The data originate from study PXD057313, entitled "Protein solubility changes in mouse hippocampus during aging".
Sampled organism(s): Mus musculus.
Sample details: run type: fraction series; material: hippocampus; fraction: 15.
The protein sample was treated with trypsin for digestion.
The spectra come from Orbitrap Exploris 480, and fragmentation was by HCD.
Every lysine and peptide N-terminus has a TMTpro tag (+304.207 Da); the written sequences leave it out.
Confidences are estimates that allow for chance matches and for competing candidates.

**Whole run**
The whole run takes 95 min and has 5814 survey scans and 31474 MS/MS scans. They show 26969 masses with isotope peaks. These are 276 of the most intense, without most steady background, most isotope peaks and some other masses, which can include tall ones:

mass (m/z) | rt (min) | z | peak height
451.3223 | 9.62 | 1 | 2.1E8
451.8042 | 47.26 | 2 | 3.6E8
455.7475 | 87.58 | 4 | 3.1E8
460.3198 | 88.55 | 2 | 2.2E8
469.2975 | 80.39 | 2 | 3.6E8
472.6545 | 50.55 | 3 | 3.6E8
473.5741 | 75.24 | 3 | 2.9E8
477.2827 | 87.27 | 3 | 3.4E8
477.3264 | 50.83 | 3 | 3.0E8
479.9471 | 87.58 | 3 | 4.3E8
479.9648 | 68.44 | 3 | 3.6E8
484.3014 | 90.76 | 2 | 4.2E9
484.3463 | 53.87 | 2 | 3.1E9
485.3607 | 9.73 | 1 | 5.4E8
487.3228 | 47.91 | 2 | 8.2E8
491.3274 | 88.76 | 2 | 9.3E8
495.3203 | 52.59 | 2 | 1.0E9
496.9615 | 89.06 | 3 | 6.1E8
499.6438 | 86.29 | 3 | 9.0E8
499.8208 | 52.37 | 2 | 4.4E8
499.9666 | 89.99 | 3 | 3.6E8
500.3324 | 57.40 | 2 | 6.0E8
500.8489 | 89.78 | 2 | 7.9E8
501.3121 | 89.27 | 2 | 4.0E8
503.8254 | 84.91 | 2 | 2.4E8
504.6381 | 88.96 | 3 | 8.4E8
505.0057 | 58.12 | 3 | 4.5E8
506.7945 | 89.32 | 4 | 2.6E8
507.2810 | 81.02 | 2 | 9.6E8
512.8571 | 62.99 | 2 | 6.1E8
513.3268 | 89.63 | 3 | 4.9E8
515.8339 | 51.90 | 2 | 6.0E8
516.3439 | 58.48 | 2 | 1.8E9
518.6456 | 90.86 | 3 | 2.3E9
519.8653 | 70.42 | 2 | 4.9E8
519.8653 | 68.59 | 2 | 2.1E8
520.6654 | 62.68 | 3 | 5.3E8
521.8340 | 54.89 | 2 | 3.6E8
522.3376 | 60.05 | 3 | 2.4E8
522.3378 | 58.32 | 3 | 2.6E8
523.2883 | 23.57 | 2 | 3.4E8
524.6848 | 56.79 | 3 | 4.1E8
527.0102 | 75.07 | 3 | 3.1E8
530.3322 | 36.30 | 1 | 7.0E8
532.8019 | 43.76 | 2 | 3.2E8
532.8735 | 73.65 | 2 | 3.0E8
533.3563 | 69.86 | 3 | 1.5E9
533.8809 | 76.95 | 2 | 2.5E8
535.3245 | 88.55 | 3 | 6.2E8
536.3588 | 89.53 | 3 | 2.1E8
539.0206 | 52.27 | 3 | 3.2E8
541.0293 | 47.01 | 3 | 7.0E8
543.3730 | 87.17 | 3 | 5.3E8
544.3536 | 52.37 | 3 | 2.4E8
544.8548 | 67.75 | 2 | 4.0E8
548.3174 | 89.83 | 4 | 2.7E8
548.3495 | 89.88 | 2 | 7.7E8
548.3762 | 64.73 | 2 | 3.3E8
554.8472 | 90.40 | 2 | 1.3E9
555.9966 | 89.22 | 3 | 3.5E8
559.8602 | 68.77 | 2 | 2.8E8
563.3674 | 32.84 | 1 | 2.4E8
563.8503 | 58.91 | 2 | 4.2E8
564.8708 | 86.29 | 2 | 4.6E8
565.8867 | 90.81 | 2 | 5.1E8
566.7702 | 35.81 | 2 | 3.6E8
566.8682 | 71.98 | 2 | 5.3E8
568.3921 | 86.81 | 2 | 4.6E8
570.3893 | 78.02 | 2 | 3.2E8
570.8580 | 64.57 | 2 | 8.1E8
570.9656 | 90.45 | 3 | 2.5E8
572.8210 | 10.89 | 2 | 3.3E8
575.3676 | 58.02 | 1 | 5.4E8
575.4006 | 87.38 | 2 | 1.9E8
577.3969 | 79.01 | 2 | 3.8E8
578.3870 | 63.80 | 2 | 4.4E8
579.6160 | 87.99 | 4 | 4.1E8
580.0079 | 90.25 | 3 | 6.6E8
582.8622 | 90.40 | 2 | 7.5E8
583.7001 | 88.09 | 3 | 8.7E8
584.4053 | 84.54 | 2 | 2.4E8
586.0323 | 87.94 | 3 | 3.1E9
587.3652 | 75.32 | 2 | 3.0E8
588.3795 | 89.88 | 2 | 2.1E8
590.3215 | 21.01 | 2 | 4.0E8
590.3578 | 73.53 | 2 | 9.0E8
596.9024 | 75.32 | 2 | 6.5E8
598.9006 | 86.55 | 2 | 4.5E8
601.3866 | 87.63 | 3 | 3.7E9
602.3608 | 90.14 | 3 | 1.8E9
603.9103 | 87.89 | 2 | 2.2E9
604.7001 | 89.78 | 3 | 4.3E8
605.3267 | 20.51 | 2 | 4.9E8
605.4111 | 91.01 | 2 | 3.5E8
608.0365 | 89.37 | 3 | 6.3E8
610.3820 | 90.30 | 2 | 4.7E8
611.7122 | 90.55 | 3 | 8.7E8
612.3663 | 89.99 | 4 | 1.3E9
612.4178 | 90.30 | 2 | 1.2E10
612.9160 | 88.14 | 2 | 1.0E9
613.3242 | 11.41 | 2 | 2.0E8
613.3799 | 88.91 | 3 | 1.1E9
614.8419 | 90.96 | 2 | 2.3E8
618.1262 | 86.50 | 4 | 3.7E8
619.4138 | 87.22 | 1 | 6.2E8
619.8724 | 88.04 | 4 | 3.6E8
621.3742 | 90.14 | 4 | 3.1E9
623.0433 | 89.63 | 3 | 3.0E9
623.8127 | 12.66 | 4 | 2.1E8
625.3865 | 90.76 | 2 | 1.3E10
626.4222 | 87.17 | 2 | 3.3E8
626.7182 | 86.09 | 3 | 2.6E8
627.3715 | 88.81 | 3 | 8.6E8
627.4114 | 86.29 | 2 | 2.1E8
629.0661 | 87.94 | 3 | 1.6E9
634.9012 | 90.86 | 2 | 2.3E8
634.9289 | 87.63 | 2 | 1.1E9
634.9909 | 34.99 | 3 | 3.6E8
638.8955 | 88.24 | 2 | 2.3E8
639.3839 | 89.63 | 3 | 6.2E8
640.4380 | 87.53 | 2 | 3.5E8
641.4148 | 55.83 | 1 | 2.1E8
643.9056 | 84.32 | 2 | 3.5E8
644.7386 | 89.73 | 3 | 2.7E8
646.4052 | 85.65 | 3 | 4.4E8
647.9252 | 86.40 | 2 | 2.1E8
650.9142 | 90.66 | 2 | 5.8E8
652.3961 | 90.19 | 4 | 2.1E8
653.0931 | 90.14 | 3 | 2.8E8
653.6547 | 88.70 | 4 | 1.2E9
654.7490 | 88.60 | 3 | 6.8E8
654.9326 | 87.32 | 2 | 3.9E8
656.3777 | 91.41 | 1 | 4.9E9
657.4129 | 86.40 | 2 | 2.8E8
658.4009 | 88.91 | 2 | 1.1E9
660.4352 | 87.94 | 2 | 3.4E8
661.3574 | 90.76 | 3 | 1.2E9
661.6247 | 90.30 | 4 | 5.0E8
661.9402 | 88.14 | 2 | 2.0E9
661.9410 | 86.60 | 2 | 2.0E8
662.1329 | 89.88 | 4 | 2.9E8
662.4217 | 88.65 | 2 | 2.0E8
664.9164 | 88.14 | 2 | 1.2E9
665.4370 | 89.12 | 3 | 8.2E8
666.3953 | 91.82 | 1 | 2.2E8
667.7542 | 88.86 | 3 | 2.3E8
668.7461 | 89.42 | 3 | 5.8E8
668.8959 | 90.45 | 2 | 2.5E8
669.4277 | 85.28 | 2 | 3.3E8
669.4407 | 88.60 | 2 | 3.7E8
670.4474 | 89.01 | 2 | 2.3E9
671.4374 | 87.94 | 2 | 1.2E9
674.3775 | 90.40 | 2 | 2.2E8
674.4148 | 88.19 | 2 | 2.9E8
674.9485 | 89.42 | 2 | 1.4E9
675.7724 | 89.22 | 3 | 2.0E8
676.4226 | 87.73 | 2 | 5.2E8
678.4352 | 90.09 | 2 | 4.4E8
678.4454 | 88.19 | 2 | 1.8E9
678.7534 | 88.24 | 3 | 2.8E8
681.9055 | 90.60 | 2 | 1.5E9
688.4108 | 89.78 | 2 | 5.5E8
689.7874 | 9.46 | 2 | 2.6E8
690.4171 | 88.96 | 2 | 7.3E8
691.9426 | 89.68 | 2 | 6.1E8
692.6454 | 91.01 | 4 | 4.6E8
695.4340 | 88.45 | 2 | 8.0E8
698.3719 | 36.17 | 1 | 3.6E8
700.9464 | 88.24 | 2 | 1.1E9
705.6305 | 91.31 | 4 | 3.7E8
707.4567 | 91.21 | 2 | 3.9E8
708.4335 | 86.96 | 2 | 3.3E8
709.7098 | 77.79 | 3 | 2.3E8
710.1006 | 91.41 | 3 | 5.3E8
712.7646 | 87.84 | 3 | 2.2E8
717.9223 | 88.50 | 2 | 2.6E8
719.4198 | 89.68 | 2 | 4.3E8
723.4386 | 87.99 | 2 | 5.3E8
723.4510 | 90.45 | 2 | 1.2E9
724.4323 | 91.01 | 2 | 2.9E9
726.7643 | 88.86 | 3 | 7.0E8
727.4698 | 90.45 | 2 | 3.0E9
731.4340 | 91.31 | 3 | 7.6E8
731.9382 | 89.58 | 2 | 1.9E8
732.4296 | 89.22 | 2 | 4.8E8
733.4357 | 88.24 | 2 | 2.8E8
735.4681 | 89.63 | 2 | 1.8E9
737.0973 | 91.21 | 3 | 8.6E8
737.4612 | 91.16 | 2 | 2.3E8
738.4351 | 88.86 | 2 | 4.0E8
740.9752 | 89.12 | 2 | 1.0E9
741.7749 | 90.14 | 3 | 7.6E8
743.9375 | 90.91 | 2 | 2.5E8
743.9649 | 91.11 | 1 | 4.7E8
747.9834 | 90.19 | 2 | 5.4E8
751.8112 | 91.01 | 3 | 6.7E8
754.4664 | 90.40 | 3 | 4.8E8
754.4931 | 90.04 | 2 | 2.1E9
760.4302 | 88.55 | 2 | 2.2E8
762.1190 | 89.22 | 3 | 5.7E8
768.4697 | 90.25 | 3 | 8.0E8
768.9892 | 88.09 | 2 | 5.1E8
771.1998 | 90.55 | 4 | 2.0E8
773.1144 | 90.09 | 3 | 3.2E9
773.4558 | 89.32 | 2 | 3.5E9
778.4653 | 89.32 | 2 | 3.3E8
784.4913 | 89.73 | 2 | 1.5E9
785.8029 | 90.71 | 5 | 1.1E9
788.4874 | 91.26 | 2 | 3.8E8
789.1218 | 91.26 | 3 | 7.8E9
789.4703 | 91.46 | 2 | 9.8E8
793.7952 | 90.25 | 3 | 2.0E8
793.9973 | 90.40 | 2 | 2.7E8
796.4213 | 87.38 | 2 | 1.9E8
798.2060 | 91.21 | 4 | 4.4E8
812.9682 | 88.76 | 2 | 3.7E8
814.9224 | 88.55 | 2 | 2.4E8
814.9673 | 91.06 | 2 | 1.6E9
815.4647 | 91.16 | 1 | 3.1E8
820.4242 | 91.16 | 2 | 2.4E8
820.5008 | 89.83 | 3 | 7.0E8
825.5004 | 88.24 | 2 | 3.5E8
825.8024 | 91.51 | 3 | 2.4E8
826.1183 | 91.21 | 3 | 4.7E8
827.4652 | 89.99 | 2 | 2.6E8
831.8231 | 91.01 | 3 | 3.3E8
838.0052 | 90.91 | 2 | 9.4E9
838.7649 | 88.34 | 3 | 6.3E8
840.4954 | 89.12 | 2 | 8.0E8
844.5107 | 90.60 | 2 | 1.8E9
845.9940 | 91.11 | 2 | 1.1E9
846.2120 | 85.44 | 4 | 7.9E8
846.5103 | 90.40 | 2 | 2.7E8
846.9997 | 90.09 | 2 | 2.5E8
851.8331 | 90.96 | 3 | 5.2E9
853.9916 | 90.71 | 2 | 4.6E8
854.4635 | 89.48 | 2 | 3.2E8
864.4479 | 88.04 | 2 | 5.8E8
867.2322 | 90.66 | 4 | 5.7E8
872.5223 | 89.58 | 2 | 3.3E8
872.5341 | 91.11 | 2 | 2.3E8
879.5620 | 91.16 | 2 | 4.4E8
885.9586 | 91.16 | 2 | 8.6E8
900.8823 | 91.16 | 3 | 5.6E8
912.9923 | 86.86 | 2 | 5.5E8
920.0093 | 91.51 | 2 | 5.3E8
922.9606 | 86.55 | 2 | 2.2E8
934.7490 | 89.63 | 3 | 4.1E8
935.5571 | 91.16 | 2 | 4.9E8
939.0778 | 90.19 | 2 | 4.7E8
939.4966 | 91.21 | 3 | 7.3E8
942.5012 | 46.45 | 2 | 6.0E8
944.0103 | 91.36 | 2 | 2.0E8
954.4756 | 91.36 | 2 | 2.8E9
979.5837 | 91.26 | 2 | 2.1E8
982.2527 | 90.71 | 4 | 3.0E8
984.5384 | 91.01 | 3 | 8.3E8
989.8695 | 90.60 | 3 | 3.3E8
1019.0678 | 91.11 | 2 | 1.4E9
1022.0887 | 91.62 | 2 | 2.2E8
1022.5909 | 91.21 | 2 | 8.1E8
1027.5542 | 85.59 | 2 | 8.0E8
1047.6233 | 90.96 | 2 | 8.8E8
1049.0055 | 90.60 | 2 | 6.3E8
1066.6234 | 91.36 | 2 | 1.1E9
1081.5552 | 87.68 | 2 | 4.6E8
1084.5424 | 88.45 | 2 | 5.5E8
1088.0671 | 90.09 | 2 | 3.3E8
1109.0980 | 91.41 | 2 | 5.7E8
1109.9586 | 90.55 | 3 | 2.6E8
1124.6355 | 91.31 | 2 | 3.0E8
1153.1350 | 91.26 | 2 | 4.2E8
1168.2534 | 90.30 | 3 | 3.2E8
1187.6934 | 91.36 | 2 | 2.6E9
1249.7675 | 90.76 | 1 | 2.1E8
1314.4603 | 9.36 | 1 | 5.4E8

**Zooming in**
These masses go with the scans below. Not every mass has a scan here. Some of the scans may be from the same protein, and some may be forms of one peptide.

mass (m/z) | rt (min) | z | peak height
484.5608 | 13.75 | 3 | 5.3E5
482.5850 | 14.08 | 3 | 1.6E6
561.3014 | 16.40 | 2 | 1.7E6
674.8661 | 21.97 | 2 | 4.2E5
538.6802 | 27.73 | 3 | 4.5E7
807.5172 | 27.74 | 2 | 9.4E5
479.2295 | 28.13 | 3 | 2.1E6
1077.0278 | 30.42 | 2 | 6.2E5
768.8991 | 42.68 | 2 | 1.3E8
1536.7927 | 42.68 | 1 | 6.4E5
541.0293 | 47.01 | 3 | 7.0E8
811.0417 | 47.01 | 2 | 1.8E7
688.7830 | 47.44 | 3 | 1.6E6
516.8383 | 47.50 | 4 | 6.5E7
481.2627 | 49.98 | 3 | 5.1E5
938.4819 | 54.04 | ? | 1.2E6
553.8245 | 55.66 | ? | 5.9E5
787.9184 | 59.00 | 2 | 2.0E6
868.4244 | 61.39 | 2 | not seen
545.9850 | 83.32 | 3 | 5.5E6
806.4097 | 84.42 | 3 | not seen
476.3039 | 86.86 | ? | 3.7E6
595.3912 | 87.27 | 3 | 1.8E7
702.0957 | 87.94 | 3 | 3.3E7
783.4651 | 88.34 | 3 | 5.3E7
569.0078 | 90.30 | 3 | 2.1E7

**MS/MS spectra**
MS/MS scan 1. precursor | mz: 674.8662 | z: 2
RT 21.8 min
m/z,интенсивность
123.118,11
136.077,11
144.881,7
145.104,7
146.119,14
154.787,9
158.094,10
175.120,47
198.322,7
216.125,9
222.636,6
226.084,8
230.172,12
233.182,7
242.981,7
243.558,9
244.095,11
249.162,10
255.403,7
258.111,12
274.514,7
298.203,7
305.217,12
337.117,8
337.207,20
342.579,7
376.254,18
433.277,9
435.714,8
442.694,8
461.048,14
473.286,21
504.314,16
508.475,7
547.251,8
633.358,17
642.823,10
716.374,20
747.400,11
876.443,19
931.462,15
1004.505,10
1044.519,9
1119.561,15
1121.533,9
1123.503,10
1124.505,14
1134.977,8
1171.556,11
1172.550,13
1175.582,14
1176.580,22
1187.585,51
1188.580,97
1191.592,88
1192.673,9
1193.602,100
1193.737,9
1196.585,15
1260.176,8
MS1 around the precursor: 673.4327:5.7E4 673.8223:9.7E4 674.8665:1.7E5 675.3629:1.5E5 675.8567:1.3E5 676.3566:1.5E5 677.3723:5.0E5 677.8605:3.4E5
Proposed peptide: AQENEQIGR [firm, 99%]
Source protein: Triacylglycerol hydrolase DDHD2 (Ddhd2, Q80Y98)
What each peak is: y1 (175.12) | y4 (473.29) | y6 (716.37) | b5 (876.44) | b1 (376.25) | b3 (633.36) | b2 (504.31) | tag ion (305.22) | b4 (747.40) | y1-NH3 (158.09) | b6 (1004.51)

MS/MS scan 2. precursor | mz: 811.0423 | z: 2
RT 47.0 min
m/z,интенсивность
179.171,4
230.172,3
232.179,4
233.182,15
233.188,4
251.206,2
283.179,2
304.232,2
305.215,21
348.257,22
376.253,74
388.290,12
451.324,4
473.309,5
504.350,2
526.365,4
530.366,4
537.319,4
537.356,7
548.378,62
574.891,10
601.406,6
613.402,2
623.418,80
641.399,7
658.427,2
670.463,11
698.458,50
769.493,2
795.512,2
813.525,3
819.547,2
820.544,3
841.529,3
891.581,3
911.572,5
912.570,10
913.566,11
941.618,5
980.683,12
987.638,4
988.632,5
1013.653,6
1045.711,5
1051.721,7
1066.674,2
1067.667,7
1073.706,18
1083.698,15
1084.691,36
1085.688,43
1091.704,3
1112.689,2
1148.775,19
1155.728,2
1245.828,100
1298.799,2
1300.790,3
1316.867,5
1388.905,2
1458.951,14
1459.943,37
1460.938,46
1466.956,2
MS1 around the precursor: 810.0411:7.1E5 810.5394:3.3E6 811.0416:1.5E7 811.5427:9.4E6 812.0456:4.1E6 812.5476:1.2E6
Proposed peptide: APPAKPK [firm, 99%]
Source protein: Myelin-associated oligodendrocyte basic protein (Mobp, Q9D2P8)
What each peak is: y6 (1245.83) | y6(2+) (623.42) | b1 (376.25) | y2 (548.38) | int PPAK (698.46) | a1 (348.26) | tag ion (305.22) | y5 (1148.78) | b5 (1073.71) | y3 (980.68) | y5(2+) (574.89) | y4 (1051.72) | b5(2+) (537.36) | b4 (641.40) | int PAK (601.41) | a5 (1045.71) | b2 (473.31) | y2-H2O (530.37) | y4(2+) (526.37) | y1 (451.32) | int PPAKP (795.51) | int AK (504.35) | a4 (613.40)

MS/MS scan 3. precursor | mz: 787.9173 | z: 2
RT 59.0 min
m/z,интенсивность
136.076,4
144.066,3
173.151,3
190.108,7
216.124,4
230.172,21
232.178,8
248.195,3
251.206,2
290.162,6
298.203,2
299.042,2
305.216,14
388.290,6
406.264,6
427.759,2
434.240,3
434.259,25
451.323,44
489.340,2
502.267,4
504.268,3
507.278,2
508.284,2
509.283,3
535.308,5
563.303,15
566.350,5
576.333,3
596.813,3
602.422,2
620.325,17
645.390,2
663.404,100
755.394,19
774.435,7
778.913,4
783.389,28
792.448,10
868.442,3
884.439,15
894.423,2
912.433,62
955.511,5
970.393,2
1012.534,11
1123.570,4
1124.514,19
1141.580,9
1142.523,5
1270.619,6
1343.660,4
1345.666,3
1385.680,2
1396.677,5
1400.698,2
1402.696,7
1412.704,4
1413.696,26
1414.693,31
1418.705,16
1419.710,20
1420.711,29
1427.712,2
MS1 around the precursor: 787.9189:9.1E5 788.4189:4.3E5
Proposed peptide: EEGYEPDK [firm, 99%]
Source protein: Microtubule-associated protein 1B (Map1b, P14873)
What each peak is: y3 (663.40) | b5 (912.43) | y1 (451.32) | b4 (783.39) | b1 (434.26) | b7 (1124.51) | a4 (755.39) | b3 (620.33) | b2 (563.30) | a5 (884.44) | tag ion (305.22) | y6 (1012.53) | y4 (792.45) | y7 (1141.58) | y4-H2O (774.44) | a1 (406.26) | a2 (535.31) | y2 (566.35) | y5 (955.51) | Imm-Y (136.08) | y7-H2O (1123.57) | precursor-H2O(2+) (778.91) | b5-H2O (894.42) | y3-H2O (645.39)

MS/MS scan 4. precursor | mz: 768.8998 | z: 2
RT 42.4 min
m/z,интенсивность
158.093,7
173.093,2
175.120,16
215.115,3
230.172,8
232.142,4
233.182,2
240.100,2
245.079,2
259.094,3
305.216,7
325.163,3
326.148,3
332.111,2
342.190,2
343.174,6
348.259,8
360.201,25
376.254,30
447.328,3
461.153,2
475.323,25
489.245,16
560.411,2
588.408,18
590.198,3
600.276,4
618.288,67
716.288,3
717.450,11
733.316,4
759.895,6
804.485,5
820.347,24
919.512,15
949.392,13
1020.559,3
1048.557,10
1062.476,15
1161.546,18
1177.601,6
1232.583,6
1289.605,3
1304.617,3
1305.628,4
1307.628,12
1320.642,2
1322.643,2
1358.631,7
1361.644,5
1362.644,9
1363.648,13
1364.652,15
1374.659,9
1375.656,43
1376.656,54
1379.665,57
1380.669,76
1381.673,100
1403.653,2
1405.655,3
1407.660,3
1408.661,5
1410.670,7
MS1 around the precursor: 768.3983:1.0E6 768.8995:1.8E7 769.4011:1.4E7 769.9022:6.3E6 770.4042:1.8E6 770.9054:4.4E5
Proposed peptide: AVIESDEEQGR [firm, 99%]
Source protein: Secernin-1 (Scrn1, Q9CZC8)
What each peak is: y5 (618.29) | b1 (376.25) | b2 (475.32) | y3 (360.20) | y7 (820.35) | y10 (1161.55) | b3 (588.41) | y1 (175.12) | y4 (489.25) | b6 (919.51) | y9 (1062.48) | y8 (949.39) | b4 (717.45) | b7 (1048.56) | a1 (348.26) | y1-NH3 (158.09) | tag ion (305.22) | b8 (1177.60) | y3-NH3 (343.17) | precursor-H2O(2+) (759.90) | b5 (804.49) | y6 (733.32) | y2 (232.14) | y5-H2O (600.28) | a2 (447.33) | y2-NH3 (215.12) | y6-NH3 (716.29) | a7 (1020.56) | int EE (259.09) | y3-H2O (342.19) | int DE (245.08) | int ESD (332.11) | a3 (560.41) | int ESDE (461.15)

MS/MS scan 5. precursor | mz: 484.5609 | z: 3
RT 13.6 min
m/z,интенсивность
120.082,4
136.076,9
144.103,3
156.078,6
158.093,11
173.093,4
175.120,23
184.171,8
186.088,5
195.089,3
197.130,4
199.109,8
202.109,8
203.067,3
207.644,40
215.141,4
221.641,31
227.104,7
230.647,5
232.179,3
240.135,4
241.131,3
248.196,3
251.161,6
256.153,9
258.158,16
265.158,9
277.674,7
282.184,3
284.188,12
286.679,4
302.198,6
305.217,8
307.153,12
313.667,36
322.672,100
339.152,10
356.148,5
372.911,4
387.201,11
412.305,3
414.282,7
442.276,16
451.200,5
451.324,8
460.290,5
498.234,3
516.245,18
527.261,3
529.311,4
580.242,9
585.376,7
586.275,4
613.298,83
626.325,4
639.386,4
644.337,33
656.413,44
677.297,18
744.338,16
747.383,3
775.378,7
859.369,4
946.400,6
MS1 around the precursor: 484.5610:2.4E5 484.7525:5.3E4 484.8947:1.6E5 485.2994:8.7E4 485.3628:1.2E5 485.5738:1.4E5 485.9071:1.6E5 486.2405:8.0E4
Proposed peptide: HSDMPEEM(ox)R [firm, 99%]
Source protein: Dynein axonemal light chain 4 (Dnal4, Q9DCM4)
What each peak is: b3(2+) (322.67) | y5-CH4SO (613.30) | b3-H2O(2+) (313.67) | b3 (644.34) | b1(2+) (221.64) | y1 (175.12) | y5 (677.30) | y4-CH4SO (516.25) | b1 (442.28) | y6-CH4SO (744.34) | y2-CH4SO (258.16) | y5-CH4SO(2+) (307.15) | y3-CH4SO (387.20) | y1-NH3 (158.09) | y5(2+) (339.15) | y4 (580.24) | b2-H2O(2+) (256.15) | b2(2+) (265.16) | int PE-CO (199.11) | tag ion (305.22) | b4 (775.38) | int PE (227.10) | a1 (414.28) | y8-CH4SO (946.40) | int PEE (356.15) | y3 (451.20) | y7-CH4SO (859.37) | b2 (529.31) | b3-H2O (626.33) | a4 (747.38) | int SD (203.07)

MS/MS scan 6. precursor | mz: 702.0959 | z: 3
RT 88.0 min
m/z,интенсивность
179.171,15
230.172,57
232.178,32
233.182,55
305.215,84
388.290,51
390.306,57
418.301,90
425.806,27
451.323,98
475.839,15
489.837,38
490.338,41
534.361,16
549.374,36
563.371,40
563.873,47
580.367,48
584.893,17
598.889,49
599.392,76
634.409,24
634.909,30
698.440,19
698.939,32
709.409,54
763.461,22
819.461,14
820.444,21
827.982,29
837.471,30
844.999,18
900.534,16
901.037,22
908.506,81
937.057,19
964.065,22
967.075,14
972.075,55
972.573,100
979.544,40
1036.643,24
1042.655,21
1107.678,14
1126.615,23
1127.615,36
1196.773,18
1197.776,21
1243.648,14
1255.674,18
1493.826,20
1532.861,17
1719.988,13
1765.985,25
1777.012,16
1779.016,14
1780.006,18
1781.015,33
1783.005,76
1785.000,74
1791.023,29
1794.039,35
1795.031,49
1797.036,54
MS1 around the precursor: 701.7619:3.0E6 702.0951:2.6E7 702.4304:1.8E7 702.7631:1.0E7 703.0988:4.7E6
Proposed peptide: IKQFAAQEEK [firm, 99%]
Source protein: STE20-like serine/threonine-protein kinase (Slk, O54988)
What each peak is: y1 (451.32) | b1 (418.30) | tag ion (305.22) | y5 (908.51) | a1 (390.31) | y3 (709.41) | b5(2+) (598.89) | y2 (580.37) | b4(2+) isotope (563.87) | b3(2+) isotope (490.34) | b4(2+) (563.37) | y6 (979.54) | b3(2+) (489.84) | b7(2+) isotope (698.94) | b6(2+) isotope (634.91) | y4 (837.47) | b2(2+) (425.81) | b6(2+) (634.41) | y7 (1126.62) | b5 isotope (1197.78) | y4-NH3 (820.44) | b7(2+) (698.44) | b5 (1196.77) | y4-H2O (819.46)

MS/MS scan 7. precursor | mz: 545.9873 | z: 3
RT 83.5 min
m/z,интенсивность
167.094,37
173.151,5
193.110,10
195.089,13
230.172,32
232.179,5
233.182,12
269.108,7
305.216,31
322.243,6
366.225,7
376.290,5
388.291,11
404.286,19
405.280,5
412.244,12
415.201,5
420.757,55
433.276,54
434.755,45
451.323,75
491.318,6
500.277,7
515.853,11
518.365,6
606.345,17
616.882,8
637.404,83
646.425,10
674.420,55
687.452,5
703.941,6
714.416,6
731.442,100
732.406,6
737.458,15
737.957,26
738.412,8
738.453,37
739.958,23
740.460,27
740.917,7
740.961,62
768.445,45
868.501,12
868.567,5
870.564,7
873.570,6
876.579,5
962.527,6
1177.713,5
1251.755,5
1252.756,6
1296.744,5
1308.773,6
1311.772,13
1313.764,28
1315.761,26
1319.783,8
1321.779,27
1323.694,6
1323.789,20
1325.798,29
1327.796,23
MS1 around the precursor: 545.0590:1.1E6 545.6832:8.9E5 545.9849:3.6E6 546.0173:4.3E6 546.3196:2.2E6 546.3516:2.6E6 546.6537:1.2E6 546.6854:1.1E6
Proposed peptide: QLQGHMWK [firm, 99%]
Source protein: Enolase-phosphatase E1 (Enoph1, Q8BGB7)
What each peak is: b4 (731.44) | y2 (637.40) | y1 (451.32) | b3 (674.42) | b1 (433.28) | b5(2+) (434.76) | y3 (768.45) | tag ion (305.22) | b5 (868.50) | a3 (646.43) | b6(2+) (500.28) | b4-NH3 (714.42) | a2 (518.37) | y5 (962.53) | a1 (405.28)

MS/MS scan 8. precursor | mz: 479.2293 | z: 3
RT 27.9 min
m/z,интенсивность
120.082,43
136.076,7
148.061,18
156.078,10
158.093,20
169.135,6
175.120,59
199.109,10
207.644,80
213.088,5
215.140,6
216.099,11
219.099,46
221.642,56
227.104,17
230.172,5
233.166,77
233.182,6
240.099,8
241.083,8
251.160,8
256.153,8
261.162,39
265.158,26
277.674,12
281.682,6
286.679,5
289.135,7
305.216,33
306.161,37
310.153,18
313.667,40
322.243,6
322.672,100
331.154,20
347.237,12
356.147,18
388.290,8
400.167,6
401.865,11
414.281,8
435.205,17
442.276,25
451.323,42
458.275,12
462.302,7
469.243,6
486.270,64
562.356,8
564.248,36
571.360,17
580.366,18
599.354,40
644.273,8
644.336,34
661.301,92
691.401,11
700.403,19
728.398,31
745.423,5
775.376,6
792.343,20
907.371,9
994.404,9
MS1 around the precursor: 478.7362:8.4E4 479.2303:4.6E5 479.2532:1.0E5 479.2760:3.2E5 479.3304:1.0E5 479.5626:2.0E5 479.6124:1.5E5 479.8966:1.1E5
Relative to scan 5, this peptide measures about 15.99 Da lighter. The peaks in common include scan 5's b1, b1(2+), b2(2+), b3, b3(2+), b4 and y1. Shifted by that mass, divided by the ion's charge: scan 5's y3 to 435.21, y4 to 564.25, y5 to 661.30, y5(2+) to 331.15.
Proposed peptide: HSDMPEEMR [firm, 99%]
Source protein: Dynein axonemal light chain 4 (Dnal4, Q9DCM4)
What each peak is: b3(2+) (322.67) | y5 (661.30) | y1 (175.12) | b1(2+) (221.64) | b3-H2O(2+) (313.67) | y2 (306.16) | y4 (564.25) | b3 (644.34) | tag ion (305.22) | b2(2+) (265.16) | b1 (442.28) | y1-NH3 (158.09) | y6 (792.34) | y5(2+) (331.15) | int PEE (356.15) | y3 (435.21) | int PE (227.10) | int PE-CO (199.11) | y7 (907.37) | y8 (994.40) | y5-NH3 (644.27) | b2-H2O(2+) (256.15) | a1 (414.28) | y2-NH3 (289.14) | b4 (775.38)

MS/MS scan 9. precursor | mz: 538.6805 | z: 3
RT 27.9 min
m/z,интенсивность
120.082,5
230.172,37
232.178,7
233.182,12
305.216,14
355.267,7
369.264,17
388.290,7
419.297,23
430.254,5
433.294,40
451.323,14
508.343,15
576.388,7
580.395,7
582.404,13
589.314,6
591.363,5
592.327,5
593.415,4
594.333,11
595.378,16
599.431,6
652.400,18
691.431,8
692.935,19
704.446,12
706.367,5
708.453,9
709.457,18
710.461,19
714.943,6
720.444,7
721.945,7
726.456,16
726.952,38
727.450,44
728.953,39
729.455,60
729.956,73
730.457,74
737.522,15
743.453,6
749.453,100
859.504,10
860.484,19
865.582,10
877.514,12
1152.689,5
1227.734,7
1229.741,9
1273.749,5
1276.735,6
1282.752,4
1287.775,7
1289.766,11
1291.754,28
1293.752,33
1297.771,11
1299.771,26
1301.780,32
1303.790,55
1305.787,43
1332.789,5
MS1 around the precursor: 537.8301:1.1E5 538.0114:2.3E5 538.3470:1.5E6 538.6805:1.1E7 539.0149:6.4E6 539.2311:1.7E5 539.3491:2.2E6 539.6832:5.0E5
Proposed peptide: KQPGSGK [firm, 99%]
Source protein: Neuronal pentraxin-1 (Nptx1, Q62443)
What each peak is: y5 (749.45) | b2(2+) (433.29) | y6-NH3 (860.48) | y4 (652.40) | b1(2+) (369.26) | y3 (595.38) | y2 (508.34) | b1 (737.52) | y1 (451.32) | tag ion (305.22) | y6 (877.51) | b2 (865.58) | y6-H2O (859.50) | y6-H2O(2+) (430.25)

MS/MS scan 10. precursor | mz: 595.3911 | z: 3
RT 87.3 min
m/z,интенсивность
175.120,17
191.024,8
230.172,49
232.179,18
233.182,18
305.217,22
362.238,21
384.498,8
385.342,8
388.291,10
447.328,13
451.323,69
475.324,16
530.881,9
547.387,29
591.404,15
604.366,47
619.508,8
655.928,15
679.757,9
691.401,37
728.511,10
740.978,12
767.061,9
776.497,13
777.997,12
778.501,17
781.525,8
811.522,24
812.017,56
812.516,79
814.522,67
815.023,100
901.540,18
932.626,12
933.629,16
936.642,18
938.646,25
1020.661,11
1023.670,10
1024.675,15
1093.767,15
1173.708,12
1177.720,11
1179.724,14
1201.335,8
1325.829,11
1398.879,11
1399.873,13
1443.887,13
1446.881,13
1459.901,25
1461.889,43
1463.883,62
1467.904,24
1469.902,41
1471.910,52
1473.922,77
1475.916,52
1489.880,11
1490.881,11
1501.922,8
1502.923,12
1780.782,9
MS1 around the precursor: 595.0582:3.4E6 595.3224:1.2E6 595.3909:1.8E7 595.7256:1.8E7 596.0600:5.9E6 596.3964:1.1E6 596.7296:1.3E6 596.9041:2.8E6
Proposed peptide: GLESPLKK [good, 85%] / something unlisted [speculative, 15%]
Source protein: Phosphatidylinositide phosphatase SAC2 (Inpp5f, Q8CDA1)
What each peak is: y1 (451.32) | b3 (604.37) | b4 (691.40) | y4(2+) (547.39) | tag ion (305.22) | b1 (362.24) | b6 (901.54) | b2 (475.32) | y4 (1093.77) | a2 (447.33)

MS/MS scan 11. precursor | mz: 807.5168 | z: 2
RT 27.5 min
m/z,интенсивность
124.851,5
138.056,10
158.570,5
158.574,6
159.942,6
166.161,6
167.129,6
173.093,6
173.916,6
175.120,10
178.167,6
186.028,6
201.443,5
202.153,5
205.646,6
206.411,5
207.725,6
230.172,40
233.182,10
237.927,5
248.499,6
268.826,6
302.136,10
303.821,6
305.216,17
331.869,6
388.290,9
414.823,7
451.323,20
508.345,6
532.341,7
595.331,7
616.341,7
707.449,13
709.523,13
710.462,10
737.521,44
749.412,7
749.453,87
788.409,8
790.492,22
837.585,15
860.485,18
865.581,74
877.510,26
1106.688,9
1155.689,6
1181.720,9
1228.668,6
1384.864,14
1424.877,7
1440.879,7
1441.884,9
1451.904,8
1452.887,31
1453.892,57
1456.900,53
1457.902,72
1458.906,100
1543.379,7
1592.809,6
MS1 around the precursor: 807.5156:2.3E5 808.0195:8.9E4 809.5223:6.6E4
The same neutral mass as scan 9, in a different charge state and at about the same time. The peaks in common include that scan's b1, b2, y1, y2, y5 and y6.
Proposed peptide: KQPGSGK [fair, 75%] / something unlisted [speculative, 25%]
Source protein: Neuronal pentraxin-1 (Nptx1, Q62443), if the peptide is right
What each peak is: y5 (749.45) | b2 (865.58) | b1 (737.52) | y6 (877.51) | y1 (451.32) | y6-NH3 (860.49) | tag ion (305.22) | a2 (837.59) | a1 (709.52) | b5 (1106.69) | y2 (508.35)

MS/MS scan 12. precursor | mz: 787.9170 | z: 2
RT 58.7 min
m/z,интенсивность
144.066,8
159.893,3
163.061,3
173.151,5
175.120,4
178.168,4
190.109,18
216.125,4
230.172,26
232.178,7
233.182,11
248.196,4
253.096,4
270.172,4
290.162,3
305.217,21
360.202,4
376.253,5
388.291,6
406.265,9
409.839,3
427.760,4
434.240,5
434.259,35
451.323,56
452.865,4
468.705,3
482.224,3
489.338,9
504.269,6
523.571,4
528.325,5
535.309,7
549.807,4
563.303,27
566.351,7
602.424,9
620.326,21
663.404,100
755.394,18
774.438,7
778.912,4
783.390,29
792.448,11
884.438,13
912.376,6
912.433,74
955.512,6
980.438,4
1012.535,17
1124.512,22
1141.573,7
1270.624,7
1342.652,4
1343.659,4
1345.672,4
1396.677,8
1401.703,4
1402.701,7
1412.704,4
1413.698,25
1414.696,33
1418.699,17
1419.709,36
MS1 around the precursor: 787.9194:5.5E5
Same precursor as scan 3 and at about the same time. Recurring here: that scan's b7, y1, y2, y3, y4, y5, y6 and y7.
Proposed peptide: EEGYEPDK [firm, 99%]
Source protein: Microtubule-associated protein 1B (Map1b, P14873)
What each peak is: y3 (663.40) | b5 (912.43) | y1 (451.32) | b1 (434.26) | b4 (783.39) | b2 (563.30) | b7 (1124.51) | tag ion (305.22) | b3 (620.33) | a4 (755.39) | y6 (1012.54) | a5 (884.44) | y4 (792.45) | a1 (406.27) | a2 (535.31) | y7 (1141.57) | y4-H2O (774.44) | y2 (566.35) | y5 (955.51) | precursor-H2O(2+) (778.91)

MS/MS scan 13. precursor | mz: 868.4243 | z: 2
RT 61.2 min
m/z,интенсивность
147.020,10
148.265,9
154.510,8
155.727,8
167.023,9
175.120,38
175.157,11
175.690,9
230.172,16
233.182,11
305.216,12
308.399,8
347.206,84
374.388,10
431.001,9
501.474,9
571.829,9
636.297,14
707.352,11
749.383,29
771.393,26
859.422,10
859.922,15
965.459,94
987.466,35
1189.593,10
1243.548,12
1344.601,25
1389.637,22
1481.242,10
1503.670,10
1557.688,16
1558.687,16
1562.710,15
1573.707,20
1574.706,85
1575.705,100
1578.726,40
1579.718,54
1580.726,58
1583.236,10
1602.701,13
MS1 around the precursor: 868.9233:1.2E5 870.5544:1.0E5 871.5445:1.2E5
Proposed peptide: STYDSEISSDATR [good, 95%]
Source protein: Phosphatidylinositol-4-phosphate 3-kinase catalytic subunit type 2 beta (Pik3c2b, E9QAN8)
What each peak is: y9 (965.46) | y3 (347.21) | y1 (175.12) | b6 (987.47) | y7 (749.38) | b4 (771.39) | y12 (1344.60) | b10 (1389.64) | precursor-H2O(2+) isotope (859.92) | y6 (636.30) | y11 (1243.55) | tag ion (305.22) | precursor-H2O(2+) (859.42)

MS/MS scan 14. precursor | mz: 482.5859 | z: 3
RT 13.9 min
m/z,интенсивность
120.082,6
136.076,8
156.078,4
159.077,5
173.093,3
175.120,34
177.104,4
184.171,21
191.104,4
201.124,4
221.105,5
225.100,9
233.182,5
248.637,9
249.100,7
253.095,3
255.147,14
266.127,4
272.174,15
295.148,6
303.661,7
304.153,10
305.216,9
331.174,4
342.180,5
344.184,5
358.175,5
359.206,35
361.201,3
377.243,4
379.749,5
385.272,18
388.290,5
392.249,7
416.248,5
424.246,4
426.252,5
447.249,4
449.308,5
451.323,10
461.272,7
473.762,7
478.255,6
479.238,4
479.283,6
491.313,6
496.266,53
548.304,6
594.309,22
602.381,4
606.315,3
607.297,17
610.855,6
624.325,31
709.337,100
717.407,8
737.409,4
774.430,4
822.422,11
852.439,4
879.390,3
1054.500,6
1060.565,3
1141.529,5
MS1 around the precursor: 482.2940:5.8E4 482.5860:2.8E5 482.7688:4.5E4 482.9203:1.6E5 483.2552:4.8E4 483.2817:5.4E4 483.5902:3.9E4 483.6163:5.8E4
Proposed peptide: SSDDIQHSPR [firm, 99%]
Source protein: Teneurin-1 (Tenm1, Q9WTS4)
What each peak is: b4 (709.34) | y4 (496.27) | y3 (359.21) | y1 (175.12) | y5 (624.33) | b3 (594.31) | y5-NH3 (607.30) | y2 (272.17) | y2-NH3 (255.15) | b5 (822.42) | y5-NH3(2+) (304.15) | tag ion (305.22) | y4(2+) (248.64) | int HS (225.10) | y5-H2O(2+) (303.66) | b1 (392.25) | b2-H2O (461.27) | y4-H2O (478.26) | y9 (1054.50) | b2 (479.28) | y3-NH3 (342.18) | y4-NH3 (479.24) | int QH (266.13) | y7 (852.44) | y6 (737.41) | y5-H2O (606.32)

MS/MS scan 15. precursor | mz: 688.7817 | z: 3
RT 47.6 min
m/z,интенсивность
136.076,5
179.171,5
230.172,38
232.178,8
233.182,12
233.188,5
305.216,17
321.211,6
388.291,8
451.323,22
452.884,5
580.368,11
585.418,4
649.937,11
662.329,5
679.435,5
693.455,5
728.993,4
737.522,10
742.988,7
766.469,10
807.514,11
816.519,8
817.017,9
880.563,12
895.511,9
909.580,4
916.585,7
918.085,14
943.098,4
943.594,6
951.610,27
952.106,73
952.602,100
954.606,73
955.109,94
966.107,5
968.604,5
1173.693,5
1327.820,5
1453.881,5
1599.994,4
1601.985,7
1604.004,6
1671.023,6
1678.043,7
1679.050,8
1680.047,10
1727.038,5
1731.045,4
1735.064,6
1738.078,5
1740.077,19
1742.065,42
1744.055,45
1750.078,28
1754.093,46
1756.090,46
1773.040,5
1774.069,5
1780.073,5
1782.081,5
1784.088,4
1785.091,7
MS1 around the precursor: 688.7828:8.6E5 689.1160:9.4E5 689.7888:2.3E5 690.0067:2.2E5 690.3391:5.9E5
Proposed peptide: KKESVEK [good, 90%]
Source protein: Microtubule-associated protein 1B (Map1b, P14873)
What each peak is: y1 (451.32) | tag ion (305.22) | y2 (580.37) | b3(2+) (649.94) | b6(2+) (807.51) | y4 (766.47) | b1 (737.52) | y5 (895.51) | b5(2+) (742.99) | y3 (679.44) | y6 (1327.82) | b4(2+) (693.46) | b2(2+) (585.42)

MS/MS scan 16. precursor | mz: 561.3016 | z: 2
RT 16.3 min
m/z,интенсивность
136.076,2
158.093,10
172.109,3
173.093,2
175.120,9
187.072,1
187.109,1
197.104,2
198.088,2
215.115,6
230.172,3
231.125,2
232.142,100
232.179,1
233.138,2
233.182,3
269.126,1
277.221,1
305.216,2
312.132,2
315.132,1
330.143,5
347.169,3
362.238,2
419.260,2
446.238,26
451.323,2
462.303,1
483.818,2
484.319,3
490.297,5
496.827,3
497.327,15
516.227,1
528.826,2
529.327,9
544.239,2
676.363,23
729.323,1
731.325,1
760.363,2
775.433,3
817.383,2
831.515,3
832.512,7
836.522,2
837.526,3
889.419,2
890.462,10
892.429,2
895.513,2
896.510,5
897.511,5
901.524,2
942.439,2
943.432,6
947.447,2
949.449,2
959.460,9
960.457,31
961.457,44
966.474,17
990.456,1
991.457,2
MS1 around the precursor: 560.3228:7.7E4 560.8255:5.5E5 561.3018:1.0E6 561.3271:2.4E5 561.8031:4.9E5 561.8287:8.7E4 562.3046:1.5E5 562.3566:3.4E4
Proposed peptide: GGAADVDGR [firm, 99%]
Source protein: Afadin (Afdn, Q9QZQ1)
What each peak is: y2 (232.14) | y4 (446.24) | b5 (676.36) | b7 (890.46) | y1-NH3 (158.09) | y1 (175.12) | y2-NH3 (215.12) | y3-NH3 (330.14) | b3 (490.30) | y3 (347.17) | b6 (775.43) | y5-NH3 (544.24) | b2 (419.26) | y8 (760.36) | b1 (362.24) | tag ion (305.22) | a3 (462.30) | int GAAD (315.13) | int AD (187.07)

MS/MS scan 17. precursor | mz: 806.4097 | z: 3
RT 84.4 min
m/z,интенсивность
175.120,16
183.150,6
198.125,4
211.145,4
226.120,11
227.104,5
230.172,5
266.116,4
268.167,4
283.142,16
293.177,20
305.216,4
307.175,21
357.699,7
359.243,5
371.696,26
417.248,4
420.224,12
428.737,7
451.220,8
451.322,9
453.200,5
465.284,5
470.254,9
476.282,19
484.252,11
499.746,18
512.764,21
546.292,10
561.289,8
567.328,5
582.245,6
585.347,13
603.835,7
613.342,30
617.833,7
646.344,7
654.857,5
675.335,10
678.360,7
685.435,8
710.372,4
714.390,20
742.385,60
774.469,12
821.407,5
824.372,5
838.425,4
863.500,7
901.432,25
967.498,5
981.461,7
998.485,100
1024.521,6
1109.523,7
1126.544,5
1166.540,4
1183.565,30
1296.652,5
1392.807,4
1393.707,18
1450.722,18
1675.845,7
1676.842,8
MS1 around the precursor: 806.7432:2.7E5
Proposed peptide: GGGHEPQGPLGQPPEEELER [firm, 99%]
Source protein: Thyroid receptor-interacting protein 6 (Trip6, Q9Z1Y4)
What each peak is: y8 (998.49) | b5 (742.39) | b4 (613.34) | y10 (1183.57) | b5(2+) (371.70) | y7 (901.43) | b4(2+) (307.18) | b8(2+) (512.76) | a5 (714.39) | b3 (476.28) | y12 (1393.71) | y13 (1450.72) | y8(2+) (499.75) | y1 (175.12) | int PQG (283.14) | a4 (585.35) | b6(2+) (420.22) | b7(2+) (484.25) | int PQ (226.12) | y5 (675.34) | y4 (546.29) | y15 isotope (1676.84) | b9(2+) (561.29) | y7(2+) (451.22) | y9-NH3 (1109.52) | b10(2+) (617.83) | y8-NH3 (981.46) | b11(2+) (646.34) | y15 (1675.85) | int PL-CO (183.15) | b8 (1024.52) | int PPEEE (582.25) | y9 (1126.54) | int EP (227.10) | b7 (967.50) | y11 (1296.65) | int PPEE (453.20) | y3 (417.25) | int GPL (268.17) | int PQ-CO (198.13) | tag ion (305.22) | b12(2+) (710.37) | y10-NH3 (1166.54) | int PL (211.15) | y15(2+) (838.43)

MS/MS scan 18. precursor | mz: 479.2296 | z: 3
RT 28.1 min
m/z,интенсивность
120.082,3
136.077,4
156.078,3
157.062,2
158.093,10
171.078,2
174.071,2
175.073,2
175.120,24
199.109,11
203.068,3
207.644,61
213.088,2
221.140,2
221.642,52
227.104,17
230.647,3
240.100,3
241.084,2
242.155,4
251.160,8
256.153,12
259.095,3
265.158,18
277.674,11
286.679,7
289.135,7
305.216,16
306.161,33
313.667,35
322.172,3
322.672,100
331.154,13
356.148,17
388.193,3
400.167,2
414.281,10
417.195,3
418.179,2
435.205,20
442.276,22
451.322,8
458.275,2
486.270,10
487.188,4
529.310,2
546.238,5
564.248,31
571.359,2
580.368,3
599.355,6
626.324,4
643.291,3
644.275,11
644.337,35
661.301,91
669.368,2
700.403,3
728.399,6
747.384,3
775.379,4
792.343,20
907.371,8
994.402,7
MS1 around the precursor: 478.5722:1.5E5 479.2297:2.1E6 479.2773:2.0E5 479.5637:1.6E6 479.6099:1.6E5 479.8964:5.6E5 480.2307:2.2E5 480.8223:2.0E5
Same precursor as scan 8 and at about the same time. Shared peaks include that scan's y2, y3, y4, y5, y5(2+), y6, y7 and y8.
Proposed peptide: HSDMPEEMR [firm, 99%]
Source protein: Dynein axonemal light chain 4 (Dnal4, Q9DCM4)
What each peak is: b3(2+) (322.67) | y5 (661.30) | b1(2+) (221.64) | b3-H2O(2+) (313.67) | b3 (644.34) | y2 (306.16) | y4 (564.25) | y1 (175.12) | b1 (442.28) | y3 (435.21) | y6 (792.34) | b2(2+) (265.16) | int PE (227.10) | int PEE (356.15) | tag ion (305.22) | y5(2+) (331.15) | b2-H2O(2+) (256.15) | int PE-CO (199.11) | y5-NH3 (644.28) | y1-NH3 (158.09) | a1 (414.28) | y7 (907.37) | y2-NH3 (289.14) | y8 (994.40) | y4-H2O (546.24) | b3-H2O (626.32) | b4 (775.38) | int MPEE (487.19) | b4(2+) (388.19) | y5-H2O (643.29) | y3-H2O (417.20) | a4 (747.38) | int EE (259.10) | int SD (203.07) | b2 (529.31) | y3-NH3 (418.18) | int SD-CO (175.07) | int EE-H2O (241.08)

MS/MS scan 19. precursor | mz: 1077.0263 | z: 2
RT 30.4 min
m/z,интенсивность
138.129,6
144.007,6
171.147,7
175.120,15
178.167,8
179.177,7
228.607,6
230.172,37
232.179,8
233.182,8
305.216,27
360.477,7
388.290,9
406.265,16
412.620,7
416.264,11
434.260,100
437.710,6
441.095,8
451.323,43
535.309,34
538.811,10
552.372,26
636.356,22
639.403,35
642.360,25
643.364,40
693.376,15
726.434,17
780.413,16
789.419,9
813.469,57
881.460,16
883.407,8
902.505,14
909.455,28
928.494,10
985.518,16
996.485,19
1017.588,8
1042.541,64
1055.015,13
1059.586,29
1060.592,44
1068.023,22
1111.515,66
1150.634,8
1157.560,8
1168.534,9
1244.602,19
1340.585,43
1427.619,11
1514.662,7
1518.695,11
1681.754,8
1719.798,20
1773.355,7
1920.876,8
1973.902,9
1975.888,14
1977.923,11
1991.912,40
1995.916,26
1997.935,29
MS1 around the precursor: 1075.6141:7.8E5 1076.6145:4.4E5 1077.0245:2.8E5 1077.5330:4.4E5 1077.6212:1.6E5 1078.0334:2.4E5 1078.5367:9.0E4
Proposed peptide: ETTGSESDGGDSSSTK [firm, 99%]
Source protein: SH3 domain-containing kinase-binding protein 1 (Sh3kbp1, Q8R550)
What each peak is: b1 (434.26) | b8 (1111.52) | y8 (1042.54) | y5 (813.47) | y1 (451.32) | b11 (1340.59) | y3 (639.40) | b2 (535.31) | b6 (909.46) | tag ion (305.22) | y2 (552.37) | precursor-H2O(2+) (1068.02) | b3 (636.36) | y15 (1719.80) | y10 (1244.60) | b7 (996.49) | y4 (726.43) | a6 (881.46) | y7 (985.52) | a1 (406.27) | b5 (780.41) | b4 (693.38) | b12 (1427.62) | y6 (928.49) | b9 (1168.53) | y9 (1157.56) | b13 (1514.66)

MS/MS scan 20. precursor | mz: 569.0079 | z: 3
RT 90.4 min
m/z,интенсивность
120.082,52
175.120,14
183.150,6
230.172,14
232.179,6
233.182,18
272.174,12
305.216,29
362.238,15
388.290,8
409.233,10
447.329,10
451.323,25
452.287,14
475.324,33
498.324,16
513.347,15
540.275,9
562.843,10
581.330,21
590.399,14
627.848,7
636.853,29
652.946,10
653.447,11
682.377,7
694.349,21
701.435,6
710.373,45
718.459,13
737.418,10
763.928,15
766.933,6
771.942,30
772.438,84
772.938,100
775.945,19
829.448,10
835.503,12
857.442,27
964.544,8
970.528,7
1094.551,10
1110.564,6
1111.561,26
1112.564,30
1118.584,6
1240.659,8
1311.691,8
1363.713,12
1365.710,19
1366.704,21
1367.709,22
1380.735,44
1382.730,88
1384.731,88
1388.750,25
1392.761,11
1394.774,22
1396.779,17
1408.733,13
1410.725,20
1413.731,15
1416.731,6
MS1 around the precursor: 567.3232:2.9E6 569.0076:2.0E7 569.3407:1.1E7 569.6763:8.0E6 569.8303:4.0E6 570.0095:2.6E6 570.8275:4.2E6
Proposed peptide: FEEFLQRK [firm, 99%]
Source protein: 2-oxoglutarate dehydrogenase complex component E1 (Ogdh, Q60597)
What each peak is: Imm-F (120.08) | b3 (710.37) | tag ion (305.22) | b4 (857.44) | y1 (451.32) | b2 (581.33) | y5(2+) (498.32) | b1 (452.29) | y2-NH3 (590.40) | y3-NH3 (718.46) | a4 (829.45) | y6(2+) (562.84) | a3 (682.38) | b7(2+) (627.85) | b5 (970.53)

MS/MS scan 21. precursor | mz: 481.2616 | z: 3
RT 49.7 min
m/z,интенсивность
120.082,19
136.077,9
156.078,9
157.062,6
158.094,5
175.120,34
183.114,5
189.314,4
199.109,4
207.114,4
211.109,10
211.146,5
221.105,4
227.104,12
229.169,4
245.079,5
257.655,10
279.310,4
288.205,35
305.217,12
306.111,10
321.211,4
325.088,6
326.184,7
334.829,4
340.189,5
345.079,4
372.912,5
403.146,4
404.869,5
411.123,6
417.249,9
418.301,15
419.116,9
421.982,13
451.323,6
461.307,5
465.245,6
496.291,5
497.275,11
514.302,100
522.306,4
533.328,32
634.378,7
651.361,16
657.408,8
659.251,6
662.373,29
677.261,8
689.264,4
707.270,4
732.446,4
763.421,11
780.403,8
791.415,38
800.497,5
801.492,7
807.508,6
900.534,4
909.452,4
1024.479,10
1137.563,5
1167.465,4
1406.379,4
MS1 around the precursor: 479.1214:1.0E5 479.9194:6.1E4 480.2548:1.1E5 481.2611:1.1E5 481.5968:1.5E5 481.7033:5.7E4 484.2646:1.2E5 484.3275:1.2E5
Proposed peptide: LDEEHPELR [firm, 99%]
Source protein: Secernin-1 (Scrn1, Q9CZC8)
What each peak is: y4 (514.30) | b4 (791.42) | y2 (288.21) | y1 (175.12) | b2 (533.33) | b3 (662.37) | y5 (651.36) | b1 (418.30) | int PE (227.10) | tag ion (305.22) | a4 (763.42) | y4-NH3 (497.28) | y8 (1024.48) | y4(2+) (257.66) | y3 (417.25) | y6 (780.40) | y5(2+) (326.18) | a3 (634.38) | y1-NH3 (158.09) | y4-H2O (496.29) | int PEL (340.19) | int DE (245.08) | y7 (909.45) | int PE-CO (199.11)

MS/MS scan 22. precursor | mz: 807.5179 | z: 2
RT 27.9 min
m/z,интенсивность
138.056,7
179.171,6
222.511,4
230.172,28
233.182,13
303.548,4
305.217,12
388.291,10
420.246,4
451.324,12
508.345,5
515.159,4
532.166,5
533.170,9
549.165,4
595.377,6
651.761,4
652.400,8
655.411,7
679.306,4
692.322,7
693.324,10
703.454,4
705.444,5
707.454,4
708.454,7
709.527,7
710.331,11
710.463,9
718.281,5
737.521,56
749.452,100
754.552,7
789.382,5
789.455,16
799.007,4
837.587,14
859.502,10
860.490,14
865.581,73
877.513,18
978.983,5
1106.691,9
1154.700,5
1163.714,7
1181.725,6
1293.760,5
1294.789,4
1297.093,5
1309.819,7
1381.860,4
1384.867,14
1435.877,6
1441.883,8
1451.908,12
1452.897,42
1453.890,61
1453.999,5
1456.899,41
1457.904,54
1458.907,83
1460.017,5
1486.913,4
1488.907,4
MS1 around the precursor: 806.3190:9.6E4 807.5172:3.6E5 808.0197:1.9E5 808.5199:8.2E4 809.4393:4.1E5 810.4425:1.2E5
Same neutral mass as scan 9, in a different charge state and at about the same time. Shared peaks include scan 9's b1, b2, y1, y2, y3, y4, y5 and y6.
Proposed peptide: KQPGSGK [firm, 99%]
Source protein: Neuronal pentraxin-1 (Nptx1, Q62443)
What each peak is: y5 (749.45) | b2 (865.58) | b1 (737.52) | y6 (877.51) | a2 (837.59) | y6-NH3 (860.49) | tag ion (305.22) | y1 (451.32) | y6-H2O (859.50) | b5 (1106.69) | y4 (652.40) | a1 (709.53) | b6 (1163.71) | y3 (595.38) | y2 (508.35) | precursor-NH3(2+) (799.01)

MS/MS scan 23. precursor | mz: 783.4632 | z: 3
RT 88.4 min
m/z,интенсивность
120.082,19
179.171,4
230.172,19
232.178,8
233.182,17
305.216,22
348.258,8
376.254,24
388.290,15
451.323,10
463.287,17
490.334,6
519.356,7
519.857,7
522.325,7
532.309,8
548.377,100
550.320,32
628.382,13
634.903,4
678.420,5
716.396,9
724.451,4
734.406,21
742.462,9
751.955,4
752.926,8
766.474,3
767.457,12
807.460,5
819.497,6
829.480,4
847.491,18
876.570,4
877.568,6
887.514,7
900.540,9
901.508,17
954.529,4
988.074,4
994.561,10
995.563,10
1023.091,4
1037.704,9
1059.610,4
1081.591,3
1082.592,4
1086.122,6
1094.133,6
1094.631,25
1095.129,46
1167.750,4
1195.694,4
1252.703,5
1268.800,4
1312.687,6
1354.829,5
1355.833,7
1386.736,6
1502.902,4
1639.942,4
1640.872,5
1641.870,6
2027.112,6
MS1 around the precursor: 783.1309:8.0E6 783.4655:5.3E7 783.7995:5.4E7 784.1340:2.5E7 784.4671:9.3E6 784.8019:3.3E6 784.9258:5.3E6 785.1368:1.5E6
Proposed peptide: ASSPSLFSTEGKPK [firm, 99%]
Source protein: SH3 domain-containing kinase-binding protein 1 (Sh3kbp1, Q8R550)
What each peak is: y2 (548.38) | b3 (550.32) | b1 (376.25) | tag ion (305.22) | b5 (734.41) | Imm-F (120.08) | b6 (847.49) | b2 (463.29) | b7 isotope (995.56) | y1 (451.32) | b7 (994.56) | b5-H2O (716.40) | y4 (1037.70) | a1 (348.26) | b3-H2O (532.31) | a3 (522.33) | y4(2+) isotope (519.86) | y7 isotope (1355.83) | y4(2+) (519.36) | a6 (819.50) | int GK (490.33) | y7 (1354.83) | b8 isotope (1082.59) | b6-H2O (829.48) | b8 (1081.59)

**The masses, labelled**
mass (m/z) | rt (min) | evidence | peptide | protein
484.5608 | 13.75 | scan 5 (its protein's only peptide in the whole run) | HSDMPEEM(ox)R | Dnal4 (rests on one peptide)
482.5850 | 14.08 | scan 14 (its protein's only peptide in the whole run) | SSDDIQHSPR | Tenm1 (rests on one peptide)
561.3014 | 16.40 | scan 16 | GGAADVDGR | Afdn
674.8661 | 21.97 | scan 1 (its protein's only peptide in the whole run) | AQENEQIGR | Ddhd2 (rests on one peptide)
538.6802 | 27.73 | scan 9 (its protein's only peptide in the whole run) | KQPGSGK | Nptx1 (rests on one peptide)
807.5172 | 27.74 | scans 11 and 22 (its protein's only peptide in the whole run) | KQPGSGK | Nptx1 (rests on one peptide)
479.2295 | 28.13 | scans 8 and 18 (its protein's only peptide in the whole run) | HSDMPEEMR | Dnal4 (rests on one peptide)
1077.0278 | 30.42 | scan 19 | ETTGSESDGGDSSSTK | Sh3kbp1
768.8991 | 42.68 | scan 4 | AVIESDEEQGR | Scrn1
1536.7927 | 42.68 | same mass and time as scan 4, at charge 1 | AVIESDEEQGR | Scrn1
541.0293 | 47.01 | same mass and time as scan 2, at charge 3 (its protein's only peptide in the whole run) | APPAKPK | Mobp (rests on one peptide)
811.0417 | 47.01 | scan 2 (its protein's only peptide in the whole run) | APPAKPK | Mobp (rests on one peptide)
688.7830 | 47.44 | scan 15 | KKESVEK | Map1b
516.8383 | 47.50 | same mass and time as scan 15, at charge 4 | KKESVEK | Map1b
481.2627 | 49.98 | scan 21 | LDEEHPELR | Scrn1
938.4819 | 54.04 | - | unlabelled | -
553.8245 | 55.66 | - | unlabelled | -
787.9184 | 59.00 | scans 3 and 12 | EEGYEPDK | Map1b
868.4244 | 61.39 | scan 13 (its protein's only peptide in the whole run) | STYDSEISSDATR | Pik3c2b (rests on one peptide)
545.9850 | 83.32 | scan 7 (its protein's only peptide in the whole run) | QLQGHMWK | Enoph1 (rests on one peptide)
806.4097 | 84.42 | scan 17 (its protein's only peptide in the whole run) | GGGHEPQGPLGQPPEEELER | Trip6 (rests on one peptide)
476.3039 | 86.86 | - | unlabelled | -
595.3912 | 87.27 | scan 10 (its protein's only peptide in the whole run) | GLESPLKK | Inpp5f (rests on one peptide)
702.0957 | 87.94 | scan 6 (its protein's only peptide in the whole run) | IKQFAAQEEK | Slk (rests on one peptide)
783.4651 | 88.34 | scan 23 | ASSPSLFSTEGKPK | Sh3kbp1
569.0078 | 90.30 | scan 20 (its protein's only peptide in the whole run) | FEEFLQRK | Ogdh (rests on one peptide)

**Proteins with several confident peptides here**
- Scans 3, 12 and 15: 2 peptides of Microtubule-associated protein 1B (Map1b, P14873). These scans cover residues 1028-1035 and 2288-2294 of its 2464 residues.
- Scans 4 and 21: 2 peptides of Secernin-1 (Scrn1, Q9CZC8). These scans cover residues 197-205 and 356-366 of its 414 residues.
- Scans 19 and 23: 2 peptides of SH3 domain-containing kinase-binding protein 1 (Sh3kbp1, Q8R550). These scans cover residues 221-236 and 629-642 of its 709 residues.